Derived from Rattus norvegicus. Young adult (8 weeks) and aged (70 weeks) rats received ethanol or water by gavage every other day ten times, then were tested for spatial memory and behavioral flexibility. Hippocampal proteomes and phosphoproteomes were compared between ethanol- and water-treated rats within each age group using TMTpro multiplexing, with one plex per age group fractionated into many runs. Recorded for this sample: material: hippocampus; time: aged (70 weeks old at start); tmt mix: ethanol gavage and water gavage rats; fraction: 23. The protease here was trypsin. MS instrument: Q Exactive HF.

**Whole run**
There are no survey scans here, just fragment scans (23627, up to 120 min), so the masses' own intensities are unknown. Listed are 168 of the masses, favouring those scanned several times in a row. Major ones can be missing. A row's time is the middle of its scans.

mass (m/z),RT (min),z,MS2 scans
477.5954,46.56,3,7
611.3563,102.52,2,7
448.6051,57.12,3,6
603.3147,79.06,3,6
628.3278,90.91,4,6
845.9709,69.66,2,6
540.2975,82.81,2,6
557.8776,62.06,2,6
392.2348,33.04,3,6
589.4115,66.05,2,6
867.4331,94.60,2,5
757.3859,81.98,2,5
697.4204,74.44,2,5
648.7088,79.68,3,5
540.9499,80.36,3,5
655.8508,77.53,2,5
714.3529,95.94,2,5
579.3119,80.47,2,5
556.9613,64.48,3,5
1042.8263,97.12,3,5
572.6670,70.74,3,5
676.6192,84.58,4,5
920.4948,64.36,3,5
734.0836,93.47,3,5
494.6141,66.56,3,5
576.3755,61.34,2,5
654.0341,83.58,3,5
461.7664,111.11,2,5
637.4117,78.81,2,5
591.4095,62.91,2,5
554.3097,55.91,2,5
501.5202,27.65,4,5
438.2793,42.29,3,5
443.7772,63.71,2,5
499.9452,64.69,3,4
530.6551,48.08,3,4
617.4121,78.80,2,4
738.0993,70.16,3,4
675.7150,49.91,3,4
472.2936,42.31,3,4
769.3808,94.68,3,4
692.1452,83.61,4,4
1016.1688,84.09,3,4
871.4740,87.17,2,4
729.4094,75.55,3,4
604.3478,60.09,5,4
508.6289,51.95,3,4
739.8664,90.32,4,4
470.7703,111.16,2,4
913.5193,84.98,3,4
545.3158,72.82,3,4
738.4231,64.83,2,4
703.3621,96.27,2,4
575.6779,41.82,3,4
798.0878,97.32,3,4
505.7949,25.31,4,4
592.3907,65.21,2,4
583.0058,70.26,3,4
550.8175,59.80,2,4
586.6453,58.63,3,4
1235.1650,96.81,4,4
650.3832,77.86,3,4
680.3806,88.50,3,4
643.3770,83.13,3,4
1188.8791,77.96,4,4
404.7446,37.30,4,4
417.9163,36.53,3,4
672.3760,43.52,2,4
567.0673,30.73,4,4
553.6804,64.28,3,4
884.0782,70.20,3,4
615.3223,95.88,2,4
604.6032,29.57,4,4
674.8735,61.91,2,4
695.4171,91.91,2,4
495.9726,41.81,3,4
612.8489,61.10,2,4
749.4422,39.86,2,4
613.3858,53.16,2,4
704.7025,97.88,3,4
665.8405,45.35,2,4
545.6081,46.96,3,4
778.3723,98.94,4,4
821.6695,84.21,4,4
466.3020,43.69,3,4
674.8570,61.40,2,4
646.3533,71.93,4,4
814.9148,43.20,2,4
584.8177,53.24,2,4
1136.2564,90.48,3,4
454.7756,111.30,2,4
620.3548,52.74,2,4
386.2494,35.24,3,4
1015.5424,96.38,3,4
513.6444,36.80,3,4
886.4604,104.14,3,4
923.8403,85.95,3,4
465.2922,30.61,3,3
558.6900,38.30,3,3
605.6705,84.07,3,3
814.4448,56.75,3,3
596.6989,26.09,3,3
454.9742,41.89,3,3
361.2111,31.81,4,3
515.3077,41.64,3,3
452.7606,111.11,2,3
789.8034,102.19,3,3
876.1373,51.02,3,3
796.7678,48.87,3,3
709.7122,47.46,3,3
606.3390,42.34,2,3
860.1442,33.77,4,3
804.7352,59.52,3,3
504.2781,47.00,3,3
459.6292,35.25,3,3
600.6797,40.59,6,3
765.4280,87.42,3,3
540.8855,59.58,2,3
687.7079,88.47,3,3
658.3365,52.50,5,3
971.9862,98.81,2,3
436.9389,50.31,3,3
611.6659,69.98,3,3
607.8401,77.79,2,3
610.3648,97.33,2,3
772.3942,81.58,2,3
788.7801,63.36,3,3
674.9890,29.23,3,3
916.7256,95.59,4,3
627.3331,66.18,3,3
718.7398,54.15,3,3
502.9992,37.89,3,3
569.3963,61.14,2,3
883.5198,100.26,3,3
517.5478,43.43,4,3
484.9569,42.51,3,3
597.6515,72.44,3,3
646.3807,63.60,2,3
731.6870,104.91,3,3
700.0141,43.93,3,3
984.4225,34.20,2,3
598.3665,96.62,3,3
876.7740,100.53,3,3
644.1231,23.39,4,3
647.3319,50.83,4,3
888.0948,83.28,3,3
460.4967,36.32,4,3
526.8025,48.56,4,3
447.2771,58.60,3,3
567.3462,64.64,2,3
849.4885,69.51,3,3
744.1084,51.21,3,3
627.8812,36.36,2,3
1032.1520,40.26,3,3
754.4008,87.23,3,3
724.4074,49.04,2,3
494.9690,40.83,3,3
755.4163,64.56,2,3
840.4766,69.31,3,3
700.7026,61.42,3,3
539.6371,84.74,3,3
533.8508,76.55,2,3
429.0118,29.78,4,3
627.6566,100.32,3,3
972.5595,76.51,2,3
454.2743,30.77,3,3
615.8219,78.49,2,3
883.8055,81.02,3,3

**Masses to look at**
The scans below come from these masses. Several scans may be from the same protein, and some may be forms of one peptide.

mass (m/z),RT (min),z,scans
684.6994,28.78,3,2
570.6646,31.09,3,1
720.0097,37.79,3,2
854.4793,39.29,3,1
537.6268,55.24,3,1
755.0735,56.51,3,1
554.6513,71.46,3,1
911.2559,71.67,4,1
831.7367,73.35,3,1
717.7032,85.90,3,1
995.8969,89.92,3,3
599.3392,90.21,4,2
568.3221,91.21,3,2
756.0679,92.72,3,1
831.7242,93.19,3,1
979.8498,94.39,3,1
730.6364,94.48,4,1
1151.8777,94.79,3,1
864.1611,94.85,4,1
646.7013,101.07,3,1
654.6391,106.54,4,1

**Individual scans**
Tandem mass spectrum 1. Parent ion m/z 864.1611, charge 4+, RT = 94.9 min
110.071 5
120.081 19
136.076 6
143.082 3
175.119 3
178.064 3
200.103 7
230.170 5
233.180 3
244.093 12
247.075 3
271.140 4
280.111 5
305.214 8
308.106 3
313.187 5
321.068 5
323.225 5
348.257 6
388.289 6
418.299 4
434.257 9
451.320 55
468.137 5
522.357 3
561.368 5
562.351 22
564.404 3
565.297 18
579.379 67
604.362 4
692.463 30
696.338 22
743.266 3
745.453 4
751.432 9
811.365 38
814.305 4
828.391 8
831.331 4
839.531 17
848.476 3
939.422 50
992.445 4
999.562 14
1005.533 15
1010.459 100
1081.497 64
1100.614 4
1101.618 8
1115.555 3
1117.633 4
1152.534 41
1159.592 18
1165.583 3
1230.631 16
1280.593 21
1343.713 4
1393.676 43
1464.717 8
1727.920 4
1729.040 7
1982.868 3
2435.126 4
Peaks accounted for: y1 451.320, y2 579.379, y3 692.463, y4 839.531, y5 999.562, y6 1159.592, y7 1230.631, y8 1343.713, b1 434.257, b2 565.297, b3 696.338, b4 811.365, b5 939.422, b6 1010.459, b7 1081.497, b8 1152.534, b9 1280.593, b10 1393.676, b11 1464.717, y2-H2O 561.368, y2-NH3 562.351, b6-H2O 992.445, AA internal 143.082, QA internal 200.103, DQ internal 244.093, MD internal 247.075, QAA internal 271.140, C[Carbamidomethyl]F-CO internal 280.111, C[Carbamidomethyl]F internal 308.106, AQL internal 313.187, C[Carbamidomethyl]C[Carbamidomethyl] internal 321.068, C[Carbamidomethyl]C[Carbamidomethyl]F internal 468.137, imm. F 120.081, cleaved tag 305.214
ID: [TMTpro]-EMMDQAAAQLAQDNC[Carbamidomethyl]ELAC[Carbamidomethyl]C[Carbamidomethyl]FIQK[TMTpro] - 99%
From: CCR4-NOT transcription complex, subunit 1 (Cnot1, G3V7M0)

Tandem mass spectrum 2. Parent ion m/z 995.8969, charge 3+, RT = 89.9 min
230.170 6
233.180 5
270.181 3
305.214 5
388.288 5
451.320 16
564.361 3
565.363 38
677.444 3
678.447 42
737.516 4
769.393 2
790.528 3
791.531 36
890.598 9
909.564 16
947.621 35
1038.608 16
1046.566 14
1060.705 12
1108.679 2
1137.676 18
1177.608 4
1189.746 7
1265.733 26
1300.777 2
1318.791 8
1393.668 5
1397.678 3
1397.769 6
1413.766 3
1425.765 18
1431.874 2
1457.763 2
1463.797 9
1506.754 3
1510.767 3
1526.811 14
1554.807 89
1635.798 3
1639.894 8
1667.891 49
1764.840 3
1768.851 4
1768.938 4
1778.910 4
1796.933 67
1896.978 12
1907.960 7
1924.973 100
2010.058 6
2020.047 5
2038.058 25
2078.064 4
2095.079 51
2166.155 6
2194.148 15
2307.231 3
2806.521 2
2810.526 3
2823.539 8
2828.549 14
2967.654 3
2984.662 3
Peaks accounted for: y1 451.320, y2 565.363, y3 678.447, y4 791.531, y5 890.598, y6 947.621, y7 1060.705, y8 1189.746, y9 1318.791, y10 1431.874, b1 737.516, b3 909.564, b4 1038.608, b5 1137.676, b6 1265.733, b7 1425.765, b8 1554.807, b9 1667.891, b10 1796.933, y9-H2O 1300.777, b8-NH3 2+ 769.393, b10-H2O 1778.910, b11-H2O 1907.960, b13-H2O 2078.064, a7 1397.769, a8 1526.811, a9 1639.894, a10 1768.938, LGV internal 270.181, cleaved tag 305.214
ID: [TMTpro]-K[TMTpro]GDEVQC[Carbamidomethyl]EIEELGVIINK[TMTpro] - 99%
From: Oxaloacetate tautomerase Fahd2a, mitochondrial (Fahd2a, B2RYW9)

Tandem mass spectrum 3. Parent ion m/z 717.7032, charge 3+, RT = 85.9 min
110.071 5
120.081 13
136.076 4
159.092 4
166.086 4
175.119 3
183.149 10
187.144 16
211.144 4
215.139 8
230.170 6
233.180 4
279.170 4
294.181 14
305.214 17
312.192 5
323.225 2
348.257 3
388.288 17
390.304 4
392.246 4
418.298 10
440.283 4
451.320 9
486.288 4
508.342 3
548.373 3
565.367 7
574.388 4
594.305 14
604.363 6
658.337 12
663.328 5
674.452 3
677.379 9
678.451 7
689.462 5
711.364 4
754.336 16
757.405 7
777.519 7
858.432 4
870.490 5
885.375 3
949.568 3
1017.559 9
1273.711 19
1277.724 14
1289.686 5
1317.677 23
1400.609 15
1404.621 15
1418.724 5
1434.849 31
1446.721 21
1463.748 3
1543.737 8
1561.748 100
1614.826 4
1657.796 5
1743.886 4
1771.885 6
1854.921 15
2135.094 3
Peaks accounted for: y1 166.086, y2 279.170, b1 392.246, b3 594.305, b4 754.336, b5 885.375, b6 1317.677, b7 1446.721, b8 1561.748, b10 1771.885, b8-H2O 1543.737, b11-H2O 1854.921, a6 1289.686, a7 1418.724, a10 1743.886, PIT-H2O internal 294.181, PIT internal 312.192, K[TMTpro]ED internal 677.379, imm. F 120.081, cleaved tag 305.214
ID: [TMTpro]-SSDC[Carbamidomethyl]MK[TMTpro]EDPITLF - 99%
From: Glucosidase II alpha subunit (Ganab, D3ZAN3)

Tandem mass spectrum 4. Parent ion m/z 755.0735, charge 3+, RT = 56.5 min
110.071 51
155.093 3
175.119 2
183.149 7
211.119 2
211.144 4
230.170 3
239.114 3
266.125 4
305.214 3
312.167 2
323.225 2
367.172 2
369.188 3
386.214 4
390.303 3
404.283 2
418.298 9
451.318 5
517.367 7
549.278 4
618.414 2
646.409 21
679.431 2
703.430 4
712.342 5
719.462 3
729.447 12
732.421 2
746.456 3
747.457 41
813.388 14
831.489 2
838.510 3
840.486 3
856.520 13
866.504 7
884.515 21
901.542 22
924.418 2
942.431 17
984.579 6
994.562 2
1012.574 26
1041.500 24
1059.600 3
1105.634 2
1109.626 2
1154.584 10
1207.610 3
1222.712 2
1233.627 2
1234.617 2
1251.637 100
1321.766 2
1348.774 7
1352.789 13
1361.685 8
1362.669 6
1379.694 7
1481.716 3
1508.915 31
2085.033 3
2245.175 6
Peaks accounted for: y1 175.119, y4 386.214, y5 549.278, y6 712.342, y7 813.388, y8 942.431, y9 1041.500, y10 1154.584, y11 1251.637, y12 1379.694, b1 418.298, b2 517.367, b3 646.409, b4 747.457, b5 884.515, b6 1012.574, b7 1109.626, b8 1222.712, y3-NH3 312.167, y4-NH3 369.188, y8-H2O 924.418, y11-H2O 1233.627, y11-NH3 1234.617, y12-H2O 1361.685, y12-NH3 1362.669, b4-H2O 729.447, b5-H2O 866.504, b6-H2O 994.562, a1 390.303, a3 618.414, a4 719.462, a5 856.520, a6 984.579, PI-CO internal 183.149, TH-CO internal 211.119, PI internal 211.144, TH internal 239.114, HQ internal 266.125, THQ internal 367.172, imm. H 110.071, cleaved tag 305.214
ID: [TMTpro]-IVETHQPIVETYYGPGR - 99%
From: Conserved oligomeric Golgi complex subunit 4 (Cog4, A6IZ72)

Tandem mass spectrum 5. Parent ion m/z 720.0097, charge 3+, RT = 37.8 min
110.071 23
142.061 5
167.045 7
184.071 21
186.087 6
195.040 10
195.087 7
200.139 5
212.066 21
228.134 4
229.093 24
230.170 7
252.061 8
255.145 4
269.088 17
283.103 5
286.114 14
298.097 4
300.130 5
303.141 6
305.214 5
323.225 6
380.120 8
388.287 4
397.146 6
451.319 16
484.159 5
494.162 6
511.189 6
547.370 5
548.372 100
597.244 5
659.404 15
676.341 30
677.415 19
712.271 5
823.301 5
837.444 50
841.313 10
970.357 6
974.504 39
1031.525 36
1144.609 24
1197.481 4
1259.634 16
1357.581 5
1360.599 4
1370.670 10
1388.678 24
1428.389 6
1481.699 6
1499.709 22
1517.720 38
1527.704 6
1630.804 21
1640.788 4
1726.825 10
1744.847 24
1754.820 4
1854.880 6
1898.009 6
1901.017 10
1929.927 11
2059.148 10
Peaks accounted for: y1 451.319, y2 548.372, y3 677.415, y4 837.444, y5 974.504, y6 1031.525, y7 1144.609, y8 1259.634, y9 1388.678, y10 1517.720, y11 1630.804, y12 1744.847, y14 1929.927, b2 229.093, b3 286.114, y3-H2O 659.404, y9-H2O 1370.670, y10-H2O 1499.709, y12-H2O 1726.825, y13-H2O 1854.880, b2-NH3 212.066, b3-NH3 269.088, b4-NH3 397.146, b5-NH3 511.189, GQ internal 186.087, GH internal 195.087, NL-CO internal 200.139, NL internal 228.134, HC[Carbamidomethyl] internal 298.097, NGQ internal 300.130, GHC[Carbamidomethyl]E internal 484.159, imm. H 110.071, cleaved tag 305.214
ID: NNGQNLEEDLGHC[Carbamidomethyl]EPK[TMTpro] - 99%
From: GrpE protein homolog 1, mitochondrial (Grpel1, P97576)

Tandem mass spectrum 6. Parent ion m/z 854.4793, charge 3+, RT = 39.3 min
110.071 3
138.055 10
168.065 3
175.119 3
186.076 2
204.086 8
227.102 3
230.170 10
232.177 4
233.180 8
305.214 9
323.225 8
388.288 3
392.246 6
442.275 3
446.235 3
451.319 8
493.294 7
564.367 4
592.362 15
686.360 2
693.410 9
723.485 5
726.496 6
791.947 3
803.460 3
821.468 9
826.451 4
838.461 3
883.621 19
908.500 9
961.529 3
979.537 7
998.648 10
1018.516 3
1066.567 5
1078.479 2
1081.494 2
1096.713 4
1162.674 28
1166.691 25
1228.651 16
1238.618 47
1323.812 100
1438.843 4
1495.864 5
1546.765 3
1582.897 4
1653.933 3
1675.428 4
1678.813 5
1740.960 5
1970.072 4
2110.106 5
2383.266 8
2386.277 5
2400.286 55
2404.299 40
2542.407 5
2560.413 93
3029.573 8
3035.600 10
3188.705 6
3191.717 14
Peaks accounted for: y1 451.319, y2 883.621, y3 998.648, y6 1323.812, y7 1438.843, y8 1495.864, y9 1582.897, y9 2+ 791.947, y10 1653.933, y11 1740.960, y13 1970.072, b1 392.246, b2 493.294, b3 592.362, b4 693.410, b5 821.468, b6 908.500, b7 979.537, b8 1066.567, b10 1238.618, b14 1678.813, b5-H2O 803.460, b7-H2O 961.529, b13-NH3 1546.765, a3 564.367, PE internal 227.102, cleaved tag 305.214
ID: [TMTpro]-STVTQSASGDPEVDK[TMTpro]K[TMTpro] - 99%
From: Eukaryotic translation initiation factor 2A (Eif2a, A0A8I6GH40)

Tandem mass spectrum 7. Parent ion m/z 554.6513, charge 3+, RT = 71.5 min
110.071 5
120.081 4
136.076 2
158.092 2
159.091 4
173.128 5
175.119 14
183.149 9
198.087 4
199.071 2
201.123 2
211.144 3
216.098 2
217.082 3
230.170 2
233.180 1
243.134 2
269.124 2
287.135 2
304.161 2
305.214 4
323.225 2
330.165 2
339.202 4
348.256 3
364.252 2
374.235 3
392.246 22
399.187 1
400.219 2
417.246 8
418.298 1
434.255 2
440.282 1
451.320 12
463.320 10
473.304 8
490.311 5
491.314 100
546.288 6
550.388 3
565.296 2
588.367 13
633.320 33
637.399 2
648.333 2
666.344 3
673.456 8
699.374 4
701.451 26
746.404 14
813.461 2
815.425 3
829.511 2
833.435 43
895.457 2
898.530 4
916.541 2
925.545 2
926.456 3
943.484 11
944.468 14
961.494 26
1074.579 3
Peaks accounted for: y1 175.119, y2 304.161, y3 417.246, y4 546.288, y5 633.320, y6 746.404, y7 833.435, y8 961.494, y9 1074.579, b1 392.246, b2 491.314, b3 588.367, b4 701.451, b5 829.511, b6 916.541, y1-NH3 158.092, y2-NH3 287.135, y3-NH3 400.219, y7-H2O 815.425, y8-H2O 943.484, y8-NH3 944.468, b2-H2O 473.304, b6-H2O 898.530, a1 364.252, a2 463.320, a4 673.456, SL-CO internal 173.128, PI-CO internal 183.149, QS-H2O internal 198.087, SE-H2O internal 199.071, SL internal 201.123, PI internal 211.144, QS internal 216.098, SE internal 217.082, EL internal 243.134, LSE internal 330.165, PIQ internal 339.202, cleaved tag 305.214
ID: [TMTpro]-SVPIQSLSELER - 99%
From: Rho GTPase activating protein 6 (Arhgap6, A0A8I6AAE4)

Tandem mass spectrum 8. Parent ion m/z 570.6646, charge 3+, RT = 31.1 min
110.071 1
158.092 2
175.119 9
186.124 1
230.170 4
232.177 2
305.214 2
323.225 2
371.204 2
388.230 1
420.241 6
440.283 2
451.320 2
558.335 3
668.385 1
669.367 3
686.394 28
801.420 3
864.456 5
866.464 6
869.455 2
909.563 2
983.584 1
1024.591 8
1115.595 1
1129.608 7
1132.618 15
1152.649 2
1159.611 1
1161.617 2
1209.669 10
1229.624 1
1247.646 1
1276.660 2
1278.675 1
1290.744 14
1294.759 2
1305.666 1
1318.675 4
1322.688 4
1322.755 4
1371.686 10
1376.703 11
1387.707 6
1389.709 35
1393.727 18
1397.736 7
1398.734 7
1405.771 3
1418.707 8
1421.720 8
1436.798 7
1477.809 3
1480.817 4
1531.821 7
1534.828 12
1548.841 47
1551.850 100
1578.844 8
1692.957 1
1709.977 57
Peaks accounted for: y1 175.119, y3 388.230, y5 558.335, y6 686.394, y7 801.420, y9 1290.744, b1 420.241, b3 909.563, b4 1024.591, b5 1152.649, b6 1209.669, b7 1322.755, b8 1436.798, y1-NH3 158.092, y3-NH3 371.204, y6-NH3 669.367, a7 1294.759, parent 1709.977, cleaved tag 305.214
ID: [TMTpro]-DGK[TMTpro]DQGINVR - 99%
From: Epsin 2 (Epn2, F1LQ45)

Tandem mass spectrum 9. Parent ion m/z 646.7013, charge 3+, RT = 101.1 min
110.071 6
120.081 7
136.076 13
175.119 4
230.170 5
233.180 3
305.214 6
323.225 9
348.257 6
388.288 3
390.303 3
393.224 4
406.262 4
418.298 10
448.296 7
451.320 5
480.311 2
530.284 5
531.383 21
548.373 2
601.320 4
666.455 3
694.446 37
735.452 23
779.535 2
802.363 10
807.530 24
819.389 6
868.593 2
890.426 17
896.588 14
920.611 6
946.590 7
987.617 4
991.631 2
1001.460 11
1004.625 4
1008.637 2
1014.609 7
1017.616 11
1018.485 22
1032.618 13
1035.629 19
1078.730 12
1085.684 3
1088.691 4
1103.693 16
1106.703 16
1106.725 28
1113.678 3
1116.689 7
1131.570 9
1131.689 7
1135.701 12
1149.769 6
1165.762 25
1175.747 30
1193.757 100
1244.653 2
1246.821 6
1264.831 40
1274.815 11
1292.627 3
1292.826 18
Peaks accounted for: y1 175.119, y3 393.224, y4 530.284, y5 601.320, y6 819.389, y7 890.426, y8 1018.485, y9 1131.570, y10 1244.653, b1 418.298, b2 531.383, b3 694.446, b4 807.530, b5 920.611, y6-NH3 802.363, y8-NH3 1001.460, a1 390.303, a3 666.455, a4 779.535, imm. H 110.071, imm. F 120.081, imm. Y 136.076, cleaved tag 305.214
ID: [TMTpro]-ILYLIQAW[Dioxidation]AHAFR - 90%
From: Hepatocyte growth factor-regulated tyrosine kinase substrate (Hgs, Q9JJ50)

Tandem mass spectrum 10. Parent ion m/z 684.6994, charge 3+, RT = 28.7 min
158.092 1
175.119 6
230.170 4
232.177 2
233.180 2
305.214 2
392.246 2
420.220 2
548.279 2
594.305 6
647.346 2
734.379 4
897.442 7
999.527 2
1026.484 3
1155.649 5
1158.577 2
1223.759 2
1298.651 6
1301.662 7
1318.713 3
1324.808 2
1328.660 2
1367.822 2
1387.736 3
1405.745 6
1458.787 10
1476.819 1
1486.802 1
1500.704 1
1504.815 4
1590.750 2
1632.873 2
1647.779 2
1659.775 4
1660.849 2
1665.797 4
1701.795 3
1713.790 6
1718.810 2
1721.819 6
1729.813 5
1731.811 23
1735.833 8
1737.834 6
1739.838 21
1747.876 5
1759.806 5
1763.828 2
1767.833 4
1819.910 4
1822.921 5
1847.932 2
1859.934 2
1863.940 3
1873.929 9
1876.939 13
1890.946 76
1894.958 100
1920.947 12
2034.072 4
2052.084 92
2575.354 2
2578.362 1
Peaks accounted for: y1 175.119, y4 420.220, y5 548.279, y6 647.346, y7 734.379, y8 897.442, y9 1026.484, y10 1458.787, y12 1660.849, b1 392.246, b3 594.305, b5 1155.649, b6 1318.713, b7 1405.745, b8 1504.815, b9 1632.873, y1-NH3 158.092, b7-H2O 1387.736, b8-H2O 1486.802, a8 1476.819, parent 2052.084, cleaved tag 305.214
ID: [TMTpro]-SSDK[TMTpro]EYSVQSSAR - 99%
From: Rho GTPase activating protein 6 (Arhgap6, A0A8I6AAE4)

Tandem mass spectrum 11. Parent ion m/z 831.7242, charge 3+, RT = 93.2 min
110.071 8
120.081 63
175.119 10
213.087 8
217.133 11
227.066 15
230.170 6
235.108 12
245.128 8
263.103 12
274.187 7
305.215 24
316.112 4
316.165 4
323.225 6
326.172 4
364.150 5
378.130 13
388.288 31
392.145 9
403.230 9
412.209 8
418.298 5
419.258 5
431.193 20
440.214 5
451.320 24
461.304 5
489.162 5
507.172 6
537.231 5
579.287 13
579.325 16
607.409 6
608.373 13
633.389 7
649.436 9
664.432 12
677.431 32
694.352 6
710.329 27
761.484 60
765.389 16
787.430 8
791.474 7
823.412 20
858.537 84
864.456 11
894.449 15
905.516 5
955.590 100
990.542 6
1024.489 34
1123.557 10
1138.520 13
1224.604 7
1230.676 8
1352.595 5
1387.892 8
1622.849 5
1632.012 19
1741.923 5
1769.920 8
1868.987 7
Peaks accounted for: y1 175.119, y5 579.325, y6 694.352, y7 765.389, y8 864.456, y9 1024.489, y10 1123.557, y11 1224.604, b1 419.258, b2 579.287, b3 710.329, b4 823.412, b5 894.449, b7 1138.520, b9-H2O 1352.595, AED internal 316.112, imm. F 120.081, cleaved tag 305.215
ID: [TMTpro]-NC[Carbamidomethyl]MLAEDMTVC[Carbamidomethyl]VADFGLSR - 99%
From: Tyrosine-protein kinase receptor TYRO3 (Tyro3, P55146)

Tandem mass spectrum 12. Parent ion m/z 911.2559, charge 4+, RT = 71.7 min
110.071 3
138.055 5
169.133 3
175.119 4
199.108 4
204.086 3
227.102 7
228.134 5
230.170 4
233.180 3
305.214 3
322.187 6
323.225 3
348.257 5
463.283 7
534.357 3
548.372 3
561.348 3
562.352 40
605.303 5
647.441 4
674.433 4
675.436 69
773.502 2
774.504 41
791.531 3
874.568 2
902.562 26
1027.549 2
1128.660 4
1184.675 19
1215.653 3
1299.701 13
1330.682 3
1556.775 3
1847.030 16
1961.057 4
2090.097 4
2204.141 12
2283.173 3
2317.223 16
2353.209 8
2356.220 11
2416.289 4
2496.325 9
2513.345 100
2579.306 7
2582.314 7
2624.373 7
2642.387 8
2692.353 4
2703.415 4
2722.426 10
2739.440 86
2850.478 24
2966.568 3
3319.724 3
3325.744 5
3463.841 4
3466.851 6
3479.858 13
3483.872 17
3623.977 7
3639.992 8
Peaks accounted for: y1 175.119, y2 322.187, y5 605.303, y7 1184.675, y8 1299.701, y10 1847.030, y21 3+ 1027.549, b2 463.283, b3 562.352, b4 675.436, b5 774.504, b6 902.562, b8 1128.660, y16-H2O 2496.325, y18-H2O 2722.426, y19-H2O 2850.478, a3 534.357, a4 647.441, a6 874.568, PE-CO internal 199.108, PE internal 227.102, VQ internal 228.134, cleaved tag 305.214
ID: [TMTpro]-GTVIVQPEPVLNEDK[TMTpro]DDFK[TMTpro]GPEFR - 99%
From: Transcriptional regulator ATRX (Atrx, A0A8I6GFB1)

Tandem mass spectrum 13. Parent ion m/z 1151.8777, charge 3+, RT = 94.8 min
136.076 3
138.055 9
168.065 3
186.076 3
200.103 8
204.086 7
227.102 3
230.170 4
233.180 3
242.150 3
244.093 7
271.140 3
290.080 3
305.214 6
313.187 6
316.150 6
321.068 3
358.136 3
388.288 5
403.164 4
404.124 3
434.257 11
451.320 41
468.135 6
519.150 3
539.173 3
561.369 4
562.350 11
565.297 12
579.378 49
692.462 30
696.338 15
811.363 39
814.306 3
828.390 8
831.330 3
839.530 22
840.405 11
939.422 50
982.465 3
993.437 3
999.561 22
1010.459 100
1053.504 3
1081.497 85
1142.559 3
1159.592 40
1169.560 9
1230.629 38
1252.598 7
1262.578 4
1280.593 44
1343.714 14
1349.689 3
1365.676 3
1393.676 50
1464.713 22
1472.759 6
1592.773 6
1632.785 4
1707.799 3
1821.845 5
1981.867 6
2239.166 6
The same neutral mass as scan 1, at another charge and at about the same time. Recurring here: scan 1's y1, y2, y3, y4, y5, y6, y7 and y8.
Peaks accounted for: y1 451.320, y2 579.378, y3 692.462, y4 839.530, y5 999.561, y6 1159.592, y7 1230.629, y8 1343.714, y9 1472.759, y10 1632.785, b1 434.257, b2 565.297, b3 696.338, b4 811.363, b5 939.422, b6 1010.459, b7 1081.497, b9 1280.593, b10 1393.676, b11 1464.713, b12 1592.773, b13 1707.799, b14 1821.845, b15 1981.867, y2-H2O 561.369, y2-NH3 562.350, y6-NH3 1142.559, b6-NH3 993.437, b9-H2O 1262.578, a6 982.465, a7 1053.504, a9 1252.598, a10 1365.676, QA internal 200.103, QL internal 242.150, DQ internal 244.093, QAA internal 271.140, C[Carbamidomethyl]E internal 290.080, AQL internal 313.187, C[Carbamidomethyl]C[Carbamidomethyl] internal 321.068, QDN internal 358.136, C[Carbamidomethyl]EL internal 403.164, NC[Carbamidomethyl]E internal 404.124, C[Carbamidomethyl]C[Carbamidomethyl]F internal 468.135, DNC[Carbamidomethyl]E internal 519.150, AC[Carbamidomethyl]C[Carbamidomethyl]F internal 539.173, cleaved tag 305.214
ID: [TMTpro]-EMMDQAAAQLAQDNC[Carbamidomethyl]ELAC[Carbamidomethyl]C[Carbamidomethyl]FIQK[TMTpro] - 99%
From: CCR4-NOT transcription complex, subunit 1 (Cnot1, G3V7M0)

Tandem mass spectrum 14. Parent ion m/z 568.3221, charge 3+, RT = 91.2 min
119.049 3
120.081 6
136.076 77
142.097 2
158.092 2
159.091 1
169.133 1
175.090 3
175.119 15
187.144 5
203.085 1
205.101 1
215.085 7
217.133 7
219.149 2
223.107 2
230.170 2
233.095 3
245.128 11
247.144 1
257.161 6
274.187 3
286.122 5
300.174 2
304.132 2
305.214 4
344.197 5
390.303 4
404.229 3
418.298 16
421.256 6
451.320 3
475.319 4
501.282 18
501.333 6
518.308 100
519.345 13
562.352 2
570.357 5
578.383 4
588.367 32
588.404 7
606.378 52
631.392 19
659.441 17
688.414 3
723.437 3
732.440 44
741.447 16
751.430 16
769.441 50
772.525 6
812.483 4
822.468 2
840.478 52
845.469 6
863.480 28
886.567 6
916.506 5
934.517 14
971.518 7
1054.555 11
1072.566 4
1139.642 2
Peaks accounted for: y1 175.119, y2 274.187, y3 421.256, y4 518.308, y5 631.392, y6 732.440, y7 863.480, y8 934.517, b1 418.298, b2 519.345, b3 606.378, b4 769.441, b5 840.478, b6 971.518, b7 1072.566, y1-NH3 158.092, y2-NH3 257.161, y3-NH3 404.229, y4-NH3 501.282, y7-H2O 845.469, y8-H2O 916.506, b2-H2O 501.333, b3-H2O 588.367, b4-H2O 751.430, b5-H2O 822.468, b7-H2O 1054.555, a1 390.303, a3 578.383, a4 741.447, a5 812.483, AM-CO internal 175.090, AM internal 203.085, MT-CO internal 205.101, MT-H2O internal 215.085, PF-CO internal 217.133, FV-CO internal 219.149, MT internal 233.095, PF internal 245.128, FV internal 247.144, AMT-H2O internal 286.122, AMT internal 304.132, PFV internal 344.197, imm. F 120.081, imm. Y 136.076, cleaved tag 305.214
ID: [TMTpro]-LTSYAMTIPFVR - 99%
From: Trifunctional enzyme subunit alpha, mitochondrial (Hadha, Q64428)

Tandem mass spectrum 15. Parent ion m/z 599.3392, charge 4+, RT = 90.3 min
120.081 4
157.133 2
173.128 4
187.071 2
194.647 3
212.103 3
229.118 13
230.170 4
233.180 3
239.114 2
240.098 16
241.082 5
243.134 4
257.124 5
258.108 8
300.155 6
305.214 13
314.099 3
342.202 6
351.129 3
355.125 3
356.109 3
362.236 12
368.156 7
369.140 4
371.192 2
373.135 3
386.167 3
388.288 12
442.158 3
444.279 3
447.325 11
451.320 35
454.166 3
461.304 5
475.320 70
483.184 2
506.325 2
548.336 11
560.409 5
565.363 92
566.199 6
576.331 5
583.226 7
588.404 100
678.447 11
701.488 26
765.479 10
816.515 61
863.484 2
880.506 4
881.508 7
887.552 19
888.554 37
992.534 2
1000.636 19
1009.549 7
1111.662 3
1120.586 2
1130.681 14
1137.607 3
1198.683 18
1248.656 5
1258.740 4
Peaks accounted for: y1 451.320, y2 565.363, y3 678.447, y4 765.479, y5 880.506, y6 1009.549, y7 1137.607, b1 362.236, b2 475.320, b3 588.404, b4 701.488, b5 816.515, b6 887.552, b7 1000.636, y2-NH3 548.336, y5-NH3 863.484, y7-NH3 1120.586, b8-H2O 1111.662, a2 447.325, a3 560.409, DA internal 187.071, LD internal 229.118, EQ-H2O internal 240.098, LE internal 243.134, QQ internal 257.124, EQ internal 258.108, LDA internal 300.155, ILD internal 342.202, QED-H2O internal 355.125, EQQ-H2O internal 368.156, LEQ internal 371.192, QED internal 373.135, EQQ internal 386.167, cleaved tag 305.214
ID: [TMTpro]-GIILDALEQQEDSINK[TMTpro] - 99%
From: PRA1 family protein 3 (Arl6ip5, Q9ES40)

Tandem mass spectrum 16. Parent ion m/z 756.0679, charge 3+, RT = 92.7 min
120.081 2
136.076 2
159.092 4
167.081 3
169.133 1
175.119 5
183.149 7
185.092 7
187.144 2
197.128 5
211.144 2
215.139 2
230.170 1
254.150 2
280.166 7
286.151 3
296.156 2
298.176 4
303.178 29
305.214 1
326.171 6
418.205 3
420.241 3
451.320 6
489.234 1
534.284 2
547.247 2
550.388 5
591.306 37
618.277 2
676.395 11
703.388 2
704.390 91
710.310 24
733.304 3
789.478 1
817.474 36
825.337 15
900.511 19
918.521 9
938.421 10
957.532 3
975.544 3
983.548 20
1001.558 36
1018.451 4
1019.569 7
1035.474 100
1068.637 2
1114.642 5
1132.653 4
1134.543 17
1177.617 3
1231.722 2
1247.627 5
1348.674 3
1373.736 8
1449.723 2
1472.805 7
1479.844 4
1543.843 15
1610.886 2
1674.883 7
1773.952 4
Peaks accounted for: y1 175.119, y2 303.178, y3 418.205, y4 547.247, y5 710.310, y6 825.337, y7 938.421, y8 1035.474, y9 1134.543, y10 1247.627, y11 1348.674, y12 1449.723, b1 420.241, b2 534.284, b3 591.306, b4 704.390, b5 817.474, b6 918.521, b7 1019.569, b8 1132.653, b9 1231.722, y2-NH3 286.151, y8-NH3 1018.451, b6-H2O 900.511, b7-H2O 1001.558, b8-H2O 1114.642, a4 676.395, a5 789.478, VP-CO internal 169.133, PL-CO internal 183.149, LT-CO internal 187.144, VP internal 197.128, PL internal 211.144, LT internal 215.139, PLD internal 326.171, PLDY internal 489.234, PLDYE internal 618.277, PLDYED internal 733.304, imm. Y 136.076, cleaved tag 305.214
ID: [TMTpro]-DNGILTTLVPLDYEDQR - 99%
From: Protocadherin gamma-C3 (Pcdhgc3, I6LBX8)

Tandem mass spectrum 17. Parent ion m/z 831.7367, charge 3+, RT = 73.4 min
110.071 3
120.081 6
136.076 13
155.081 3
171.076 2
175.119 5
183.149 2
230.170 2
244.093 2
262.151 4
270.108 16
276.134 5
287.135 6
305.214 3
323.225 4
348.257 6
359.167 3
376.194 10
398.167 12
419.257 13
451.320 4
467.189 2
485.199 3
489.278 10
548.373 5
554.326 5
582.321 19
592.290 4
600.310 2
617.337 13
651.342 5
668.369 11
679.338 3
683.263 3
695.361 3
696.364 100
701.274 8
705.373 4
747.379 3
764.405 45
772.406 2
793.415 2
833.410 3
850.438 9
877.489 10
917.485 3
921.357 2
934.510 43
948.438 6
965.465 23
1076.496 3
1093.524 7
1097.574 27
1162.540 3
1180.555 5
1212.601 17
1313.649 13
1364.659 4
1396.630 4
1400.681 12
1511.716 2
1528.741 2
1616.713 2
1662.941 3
Peaks accounted for: y1 175.119, y2 262.151, y3 376.194, y4 489.278, y5 617.337, y6 764.405, y7 877.489, y8 934.510, y9 1097.574, y10 1212.601, y11 1313.649, y12 1400.681, y13 1528.741, b1 419.257, b2 582.321, b3 696.364, b4 793.415, b5 850.438, b6 965.465, b7 1093.524, b8 1180.555, b10 1396.630, b12 1616.713, y3-NH3 359.167, y5-NH3 600.310, y6-NH3 747.379, y8-NH3 917.485, y13-NH3 1511.716, b3-NH3 679.338, b5-NH3 833.410, b6-NH3 948.438, b7-NH3 1076.496, b8-H2O 1162.540, a2 554.326, a3 668.369, PG internal 155.081, DQ internal 244.093, PGD internal 270.108, FQ internal 276.134, PGDQ internal 398.167, PGDQS internal 485.199, imm. F 120.081, imm. Y 136.076, cleaved tag 305.214
ID: [TMTpro]-NYNPGDQSTDYGIFQINSR - 99%
From: Lysozyme C-1 (Lyz1, P00697)

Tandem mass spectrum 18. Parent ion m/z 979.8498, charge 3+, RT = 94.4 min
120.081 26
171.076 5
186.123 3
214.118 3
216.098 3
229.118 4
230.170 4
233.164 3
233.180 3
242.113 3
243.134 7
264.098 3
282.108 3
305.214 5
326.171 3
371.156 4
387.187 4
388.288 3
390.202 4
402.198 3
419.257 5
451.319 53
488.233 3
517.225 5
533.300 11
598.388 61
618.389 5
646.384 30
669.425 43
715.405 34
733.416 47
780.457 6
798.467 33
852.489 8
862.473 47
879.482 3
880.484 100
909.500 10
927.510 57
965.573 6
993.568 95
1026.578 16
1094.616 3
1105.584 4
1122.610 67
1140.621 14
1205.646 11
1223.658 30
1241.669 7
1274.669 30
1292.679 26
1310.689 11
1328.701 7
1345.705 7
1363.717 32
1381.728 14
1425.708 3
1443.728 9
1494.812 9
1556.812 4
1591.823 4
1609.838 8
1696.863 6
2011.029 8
Peaks accounted for: y1 451.319, y2 598.388, y3 669.425, y4 798.467, y5 927.510, y6 1026.578, y7 1140.621, y8 1241.669, y9 1328.701, y10 1443.728, y11 1556.812, b1 419.257, b2 533.300, b3 646.384, b4 733.416, b5 880.484, b6 993.568, b7 1122.610, b8 1223.658, b9 1310.689, b10 1381.728, b11 1494.812, b12 1609.838, b13 1696.863, b16 2011.029, y4-H2O 780.457, y5-H2O 909.500, y10-H2O 1425.708, b4-H2O 715.405, b5-H2O 862.473, b7-NH3 1105.584, b8-H2O 1205.646, b9-H2O 1292.679, b10-H2O 1363.717, b12-H2O 1591.823, a3 618.389, a5 852.489, a6 965.573, a7 1094.616, NV-CO internal 186.123, NV internal 214.118, TN internal 216.098, LD internal 229.118, IE internal 243.134, SALD internal 387.187, FIE internal 390.202, STNV internal 402.198, imm. F 120.081, cleaved tag 305.214
ID: [TMTpro]-NNLSFIETSALDSTNVEEAFK[TMTpro] - 99%
From: Ras-related protein Rab-11B (Rab11b, O35509)

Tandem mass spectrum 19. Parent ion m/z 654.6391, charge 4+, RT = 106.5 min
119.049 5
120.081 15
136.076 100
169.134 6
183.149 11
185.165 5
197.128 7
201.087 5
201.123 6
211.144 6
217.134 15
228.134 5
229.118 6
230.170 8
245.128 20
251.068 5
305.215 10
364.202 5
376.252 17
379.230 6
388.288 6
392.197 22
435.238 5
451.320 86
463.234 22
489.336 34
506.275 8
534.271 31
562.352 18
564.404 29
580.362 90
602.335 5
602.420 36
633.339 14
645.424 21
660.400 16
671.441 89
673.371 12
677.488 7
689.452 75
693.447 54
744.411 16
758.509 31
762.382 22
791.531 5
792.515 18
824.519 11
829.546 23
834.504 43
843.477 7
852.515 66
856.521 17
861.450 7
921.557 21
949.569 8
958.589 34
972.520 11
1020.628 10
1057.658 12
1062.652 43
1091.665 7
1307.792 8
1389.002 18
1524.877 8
Peaks accounted for: y1 451.320, y2 580.362, y3 693.447, y4 792.515, y5 921.557, y6 1020.628, y7 1091.665, b1 376.252, b2 489.336, b3 602.420, b4 689.452, b5 852.515, b6 949.569, b7 1062.652, b11 1524.877, y2-H2O 562.352, b4-H2O 671.441, b5-H2O 834.504, a5 824.519, PL-CO internal 183.149, LS internal 201.123, PL internal 211.144, PF-CO internal 217.134, VE internal 229.118, PF internal 245.128, PFF internal 392.197, PFFA internal 463.234, PFFAA internal 534.271, PLPFF internal 602.335, PFFAAV internal 633.339, PLPFFA internal 673.371, imm. F 120.081, imm. Y 136.076, cleaved tag 305.215
ID: [TMTpro]-ALLSYPLPFFAAVEVLEK[TMTpro] - 99%
From: Vesicular inhibitory amino acid transporter (Slc32a1, O35458)

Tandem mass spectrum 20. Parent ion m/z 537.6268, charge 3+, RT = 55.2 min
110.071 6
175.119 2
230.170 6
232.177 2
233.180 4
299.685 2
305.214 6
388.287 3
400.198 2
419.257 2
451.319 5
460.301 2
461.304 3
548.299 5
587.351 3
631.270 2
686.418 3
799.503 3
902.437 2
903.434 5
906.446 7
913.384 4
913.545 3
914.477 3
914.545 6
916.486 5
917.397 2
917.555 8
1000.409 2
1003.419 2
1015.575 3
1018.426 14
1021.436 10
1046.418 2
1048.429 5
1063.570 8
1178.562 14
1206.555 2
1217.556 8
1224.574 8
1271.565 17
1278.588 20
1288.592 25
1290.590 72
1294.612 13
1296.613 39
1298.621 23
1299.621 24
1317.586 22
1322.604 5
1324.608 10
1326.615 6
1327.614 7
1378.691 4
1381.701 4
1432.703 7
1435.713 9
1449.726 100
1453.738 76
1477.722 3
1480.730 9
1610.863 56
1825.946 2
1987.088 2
Peaks accounted for: -
ID: unknown

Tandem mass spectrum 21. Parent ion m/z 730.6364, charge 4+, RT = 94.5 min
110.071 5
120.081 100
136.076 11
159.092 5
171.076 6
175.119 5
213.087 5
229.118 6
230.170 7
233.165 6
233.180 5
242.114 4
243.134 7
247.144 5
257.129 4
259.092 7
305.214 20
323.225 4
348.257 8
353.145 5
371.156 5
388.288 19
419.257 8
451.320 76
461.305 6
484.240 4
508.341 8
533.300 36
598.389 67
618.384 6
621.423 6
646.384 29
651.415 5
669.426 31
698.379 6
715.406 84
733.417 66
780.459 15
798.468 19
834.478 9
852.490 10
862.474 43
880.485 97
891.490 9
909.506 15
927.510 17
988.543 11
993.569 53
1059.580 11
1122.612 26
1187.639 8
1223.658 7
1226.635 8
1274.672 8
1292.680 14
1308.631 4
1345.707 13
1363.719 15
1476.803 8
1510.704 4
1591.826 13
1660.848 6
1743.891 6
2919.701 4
Relative to scan 18, this peptide measures about 18.01 Da lighter. The peaks in common include that scan's b6, b7, b8, y1, y2, y3, y4 and y5. Moved by the same mass: scan 18's b9 to 1292.680, b10 to 1363.719, b11 to 1476.803, b12 to 1591.826.
Peaks accounted for: y1 451.320, y2 598.389, y3 669.426, y4 798.468, y5 927.510, b1 419.257, b2 533.300, b3 646.384, b4 733.417, b5 880.485, b6 993.569, b7 1122.612, b8 1223.658, b9 1292.680, b10 1363.719, b11 1476.803, b12 1591.826, y3-H2O 651.415, y4-H2O 780.459, y5-H2O 909.506, b4-H2O 715.406, b5-H2O 862.474, b9-H2O 1274.672, b10-H2O 1345.707, b13-H2O 1660.848, a3 618.384, a5 852.490, TS[Dehydrated] internal 171.076, LD internal 229.118, TS[Dehydrated]A internal 242.114, IE internal 243.134, EE internal 259.092, ETS[Dehydrated]A internal 371.156, imm. F 120.081, cleaved tag 305.214
ID: [TMTpro]-NNLSFIETS[Dehydrated]ALDSTNVEEAFK[TMTpro] - 50%; else [TMTpro]-NNLSFIET[Dehydrated]SALDSTNVEEAFK[TMTpro] - 40%
These differ only in where the modification sits.
From: Ras-related protein Rab-11B (Rab11b, O35509)

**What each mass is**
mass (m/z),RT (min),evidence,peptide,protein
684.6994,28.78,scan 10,[TMTpro]-SSDK[TMTpro]EYSVQSSAR,Arhgap6
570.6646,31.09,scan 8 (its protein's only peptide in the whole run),[TMTpro]-DGK[TMTpro]DQGINVR,Epn2 (rests on one peptide)
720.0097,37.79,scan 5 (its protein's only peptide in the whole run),NNGQNLEEDLGHC[Carbamidomethyl]EPK[TMTpro],Grpel1 (rests on one peptide)
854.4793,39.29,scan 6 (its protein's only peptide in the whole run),[TMTpro]-STVTQSASGDPEVDK[TMTpro]K[TMTpro],Eif2a (rests on one peptide)
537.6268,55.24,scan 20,unknown,-
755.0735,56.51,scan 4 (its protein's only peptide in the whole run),[TMTpro]-IVETHQPIVETYYGPGR,Cog4 (rests on one peptide)
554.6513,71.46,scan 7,[TMTpro]-SVPIQSLSELER,Arhgap6
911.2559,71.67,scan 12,[TMTpro]-GTVIVQPEPVLNEDK[TMTpro]DDFK[TMTpro]GPEFR,Atrx
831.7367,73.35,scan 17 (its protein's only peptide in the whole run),[TMTpro]-NYNPGDQSTDYGIFQINSR,Lyz1 (rests on one peptide)
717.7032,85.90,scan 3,[TMTpro]-SSDC[Carbamidomethyl]MK[TMTpro]EDPITLF,Ganab
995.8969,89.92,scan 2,[TMTpro]-K[TMTpro]GDEVQC[Carbamidomethyl]EIEELGVIINK[TMTpro],Fahd2a
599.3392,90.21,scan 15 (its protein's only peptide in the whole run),[TMTpro]-GIILDALEQQEDSINK[TMTpro],Arl6ip5 (rests on one peptide)
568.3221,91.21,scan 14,[TMTpro]-LTSYAMTIPFVR,Hadha
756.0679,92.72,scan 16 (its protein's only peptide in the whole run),[TMTpro]-DNGILTTLVPLDYEDQR,Pcdhgc3 (rests on one peptide)
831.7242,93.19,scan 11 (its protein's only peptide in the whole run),[TMTpro]-NC[Carbamidomethyl]MLAEDMTVC[Carbamidomethyl]VADFGLSR,Tyro3 (rests on one peptide)
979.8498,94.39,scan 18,[TMTpro]-NNLSFIETSALDSTNVEEAFK[TMTpro],Rab11b
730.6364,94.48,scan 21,[TMTpro]-NNLSFIETS[Dehydrated]ALDSTNVEEAFK[TMTpro] (site uncertain),Rab11b
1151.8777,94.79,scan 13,[TMTpro]-EMMDQAAAQLAQDNC[Carbamidomethyl]ELAC[Carbamidomethyl]C[Carbamidomethyl]FIQK[TMTpro],Cnot1
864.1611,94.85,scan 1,[TMTpro]-EMMDQAAAQLAQDNC[Carbamidomethyl]ELAC[Carbamidomethyl]C[Carbamidomethyl]FIQK[TMTpro],Cnot1
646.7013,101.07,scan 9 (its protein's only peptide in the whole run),[TMTpro]-ILYLIQAW[Dioxidation]AHAFR,Hgs (rests on one peptide)
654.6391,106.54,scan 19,[TMTpro]-ALLSYPLPFFAAVEVLEK[TMTpro],Slc32a1

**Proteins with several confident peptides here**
- Scans 7 and 10: 2 peptides of Rho GTPase activating protein 6 (Arhgap6, A0A8I6AAE4). These scans cover residues 212-223 and 567-579 of its 985 residues.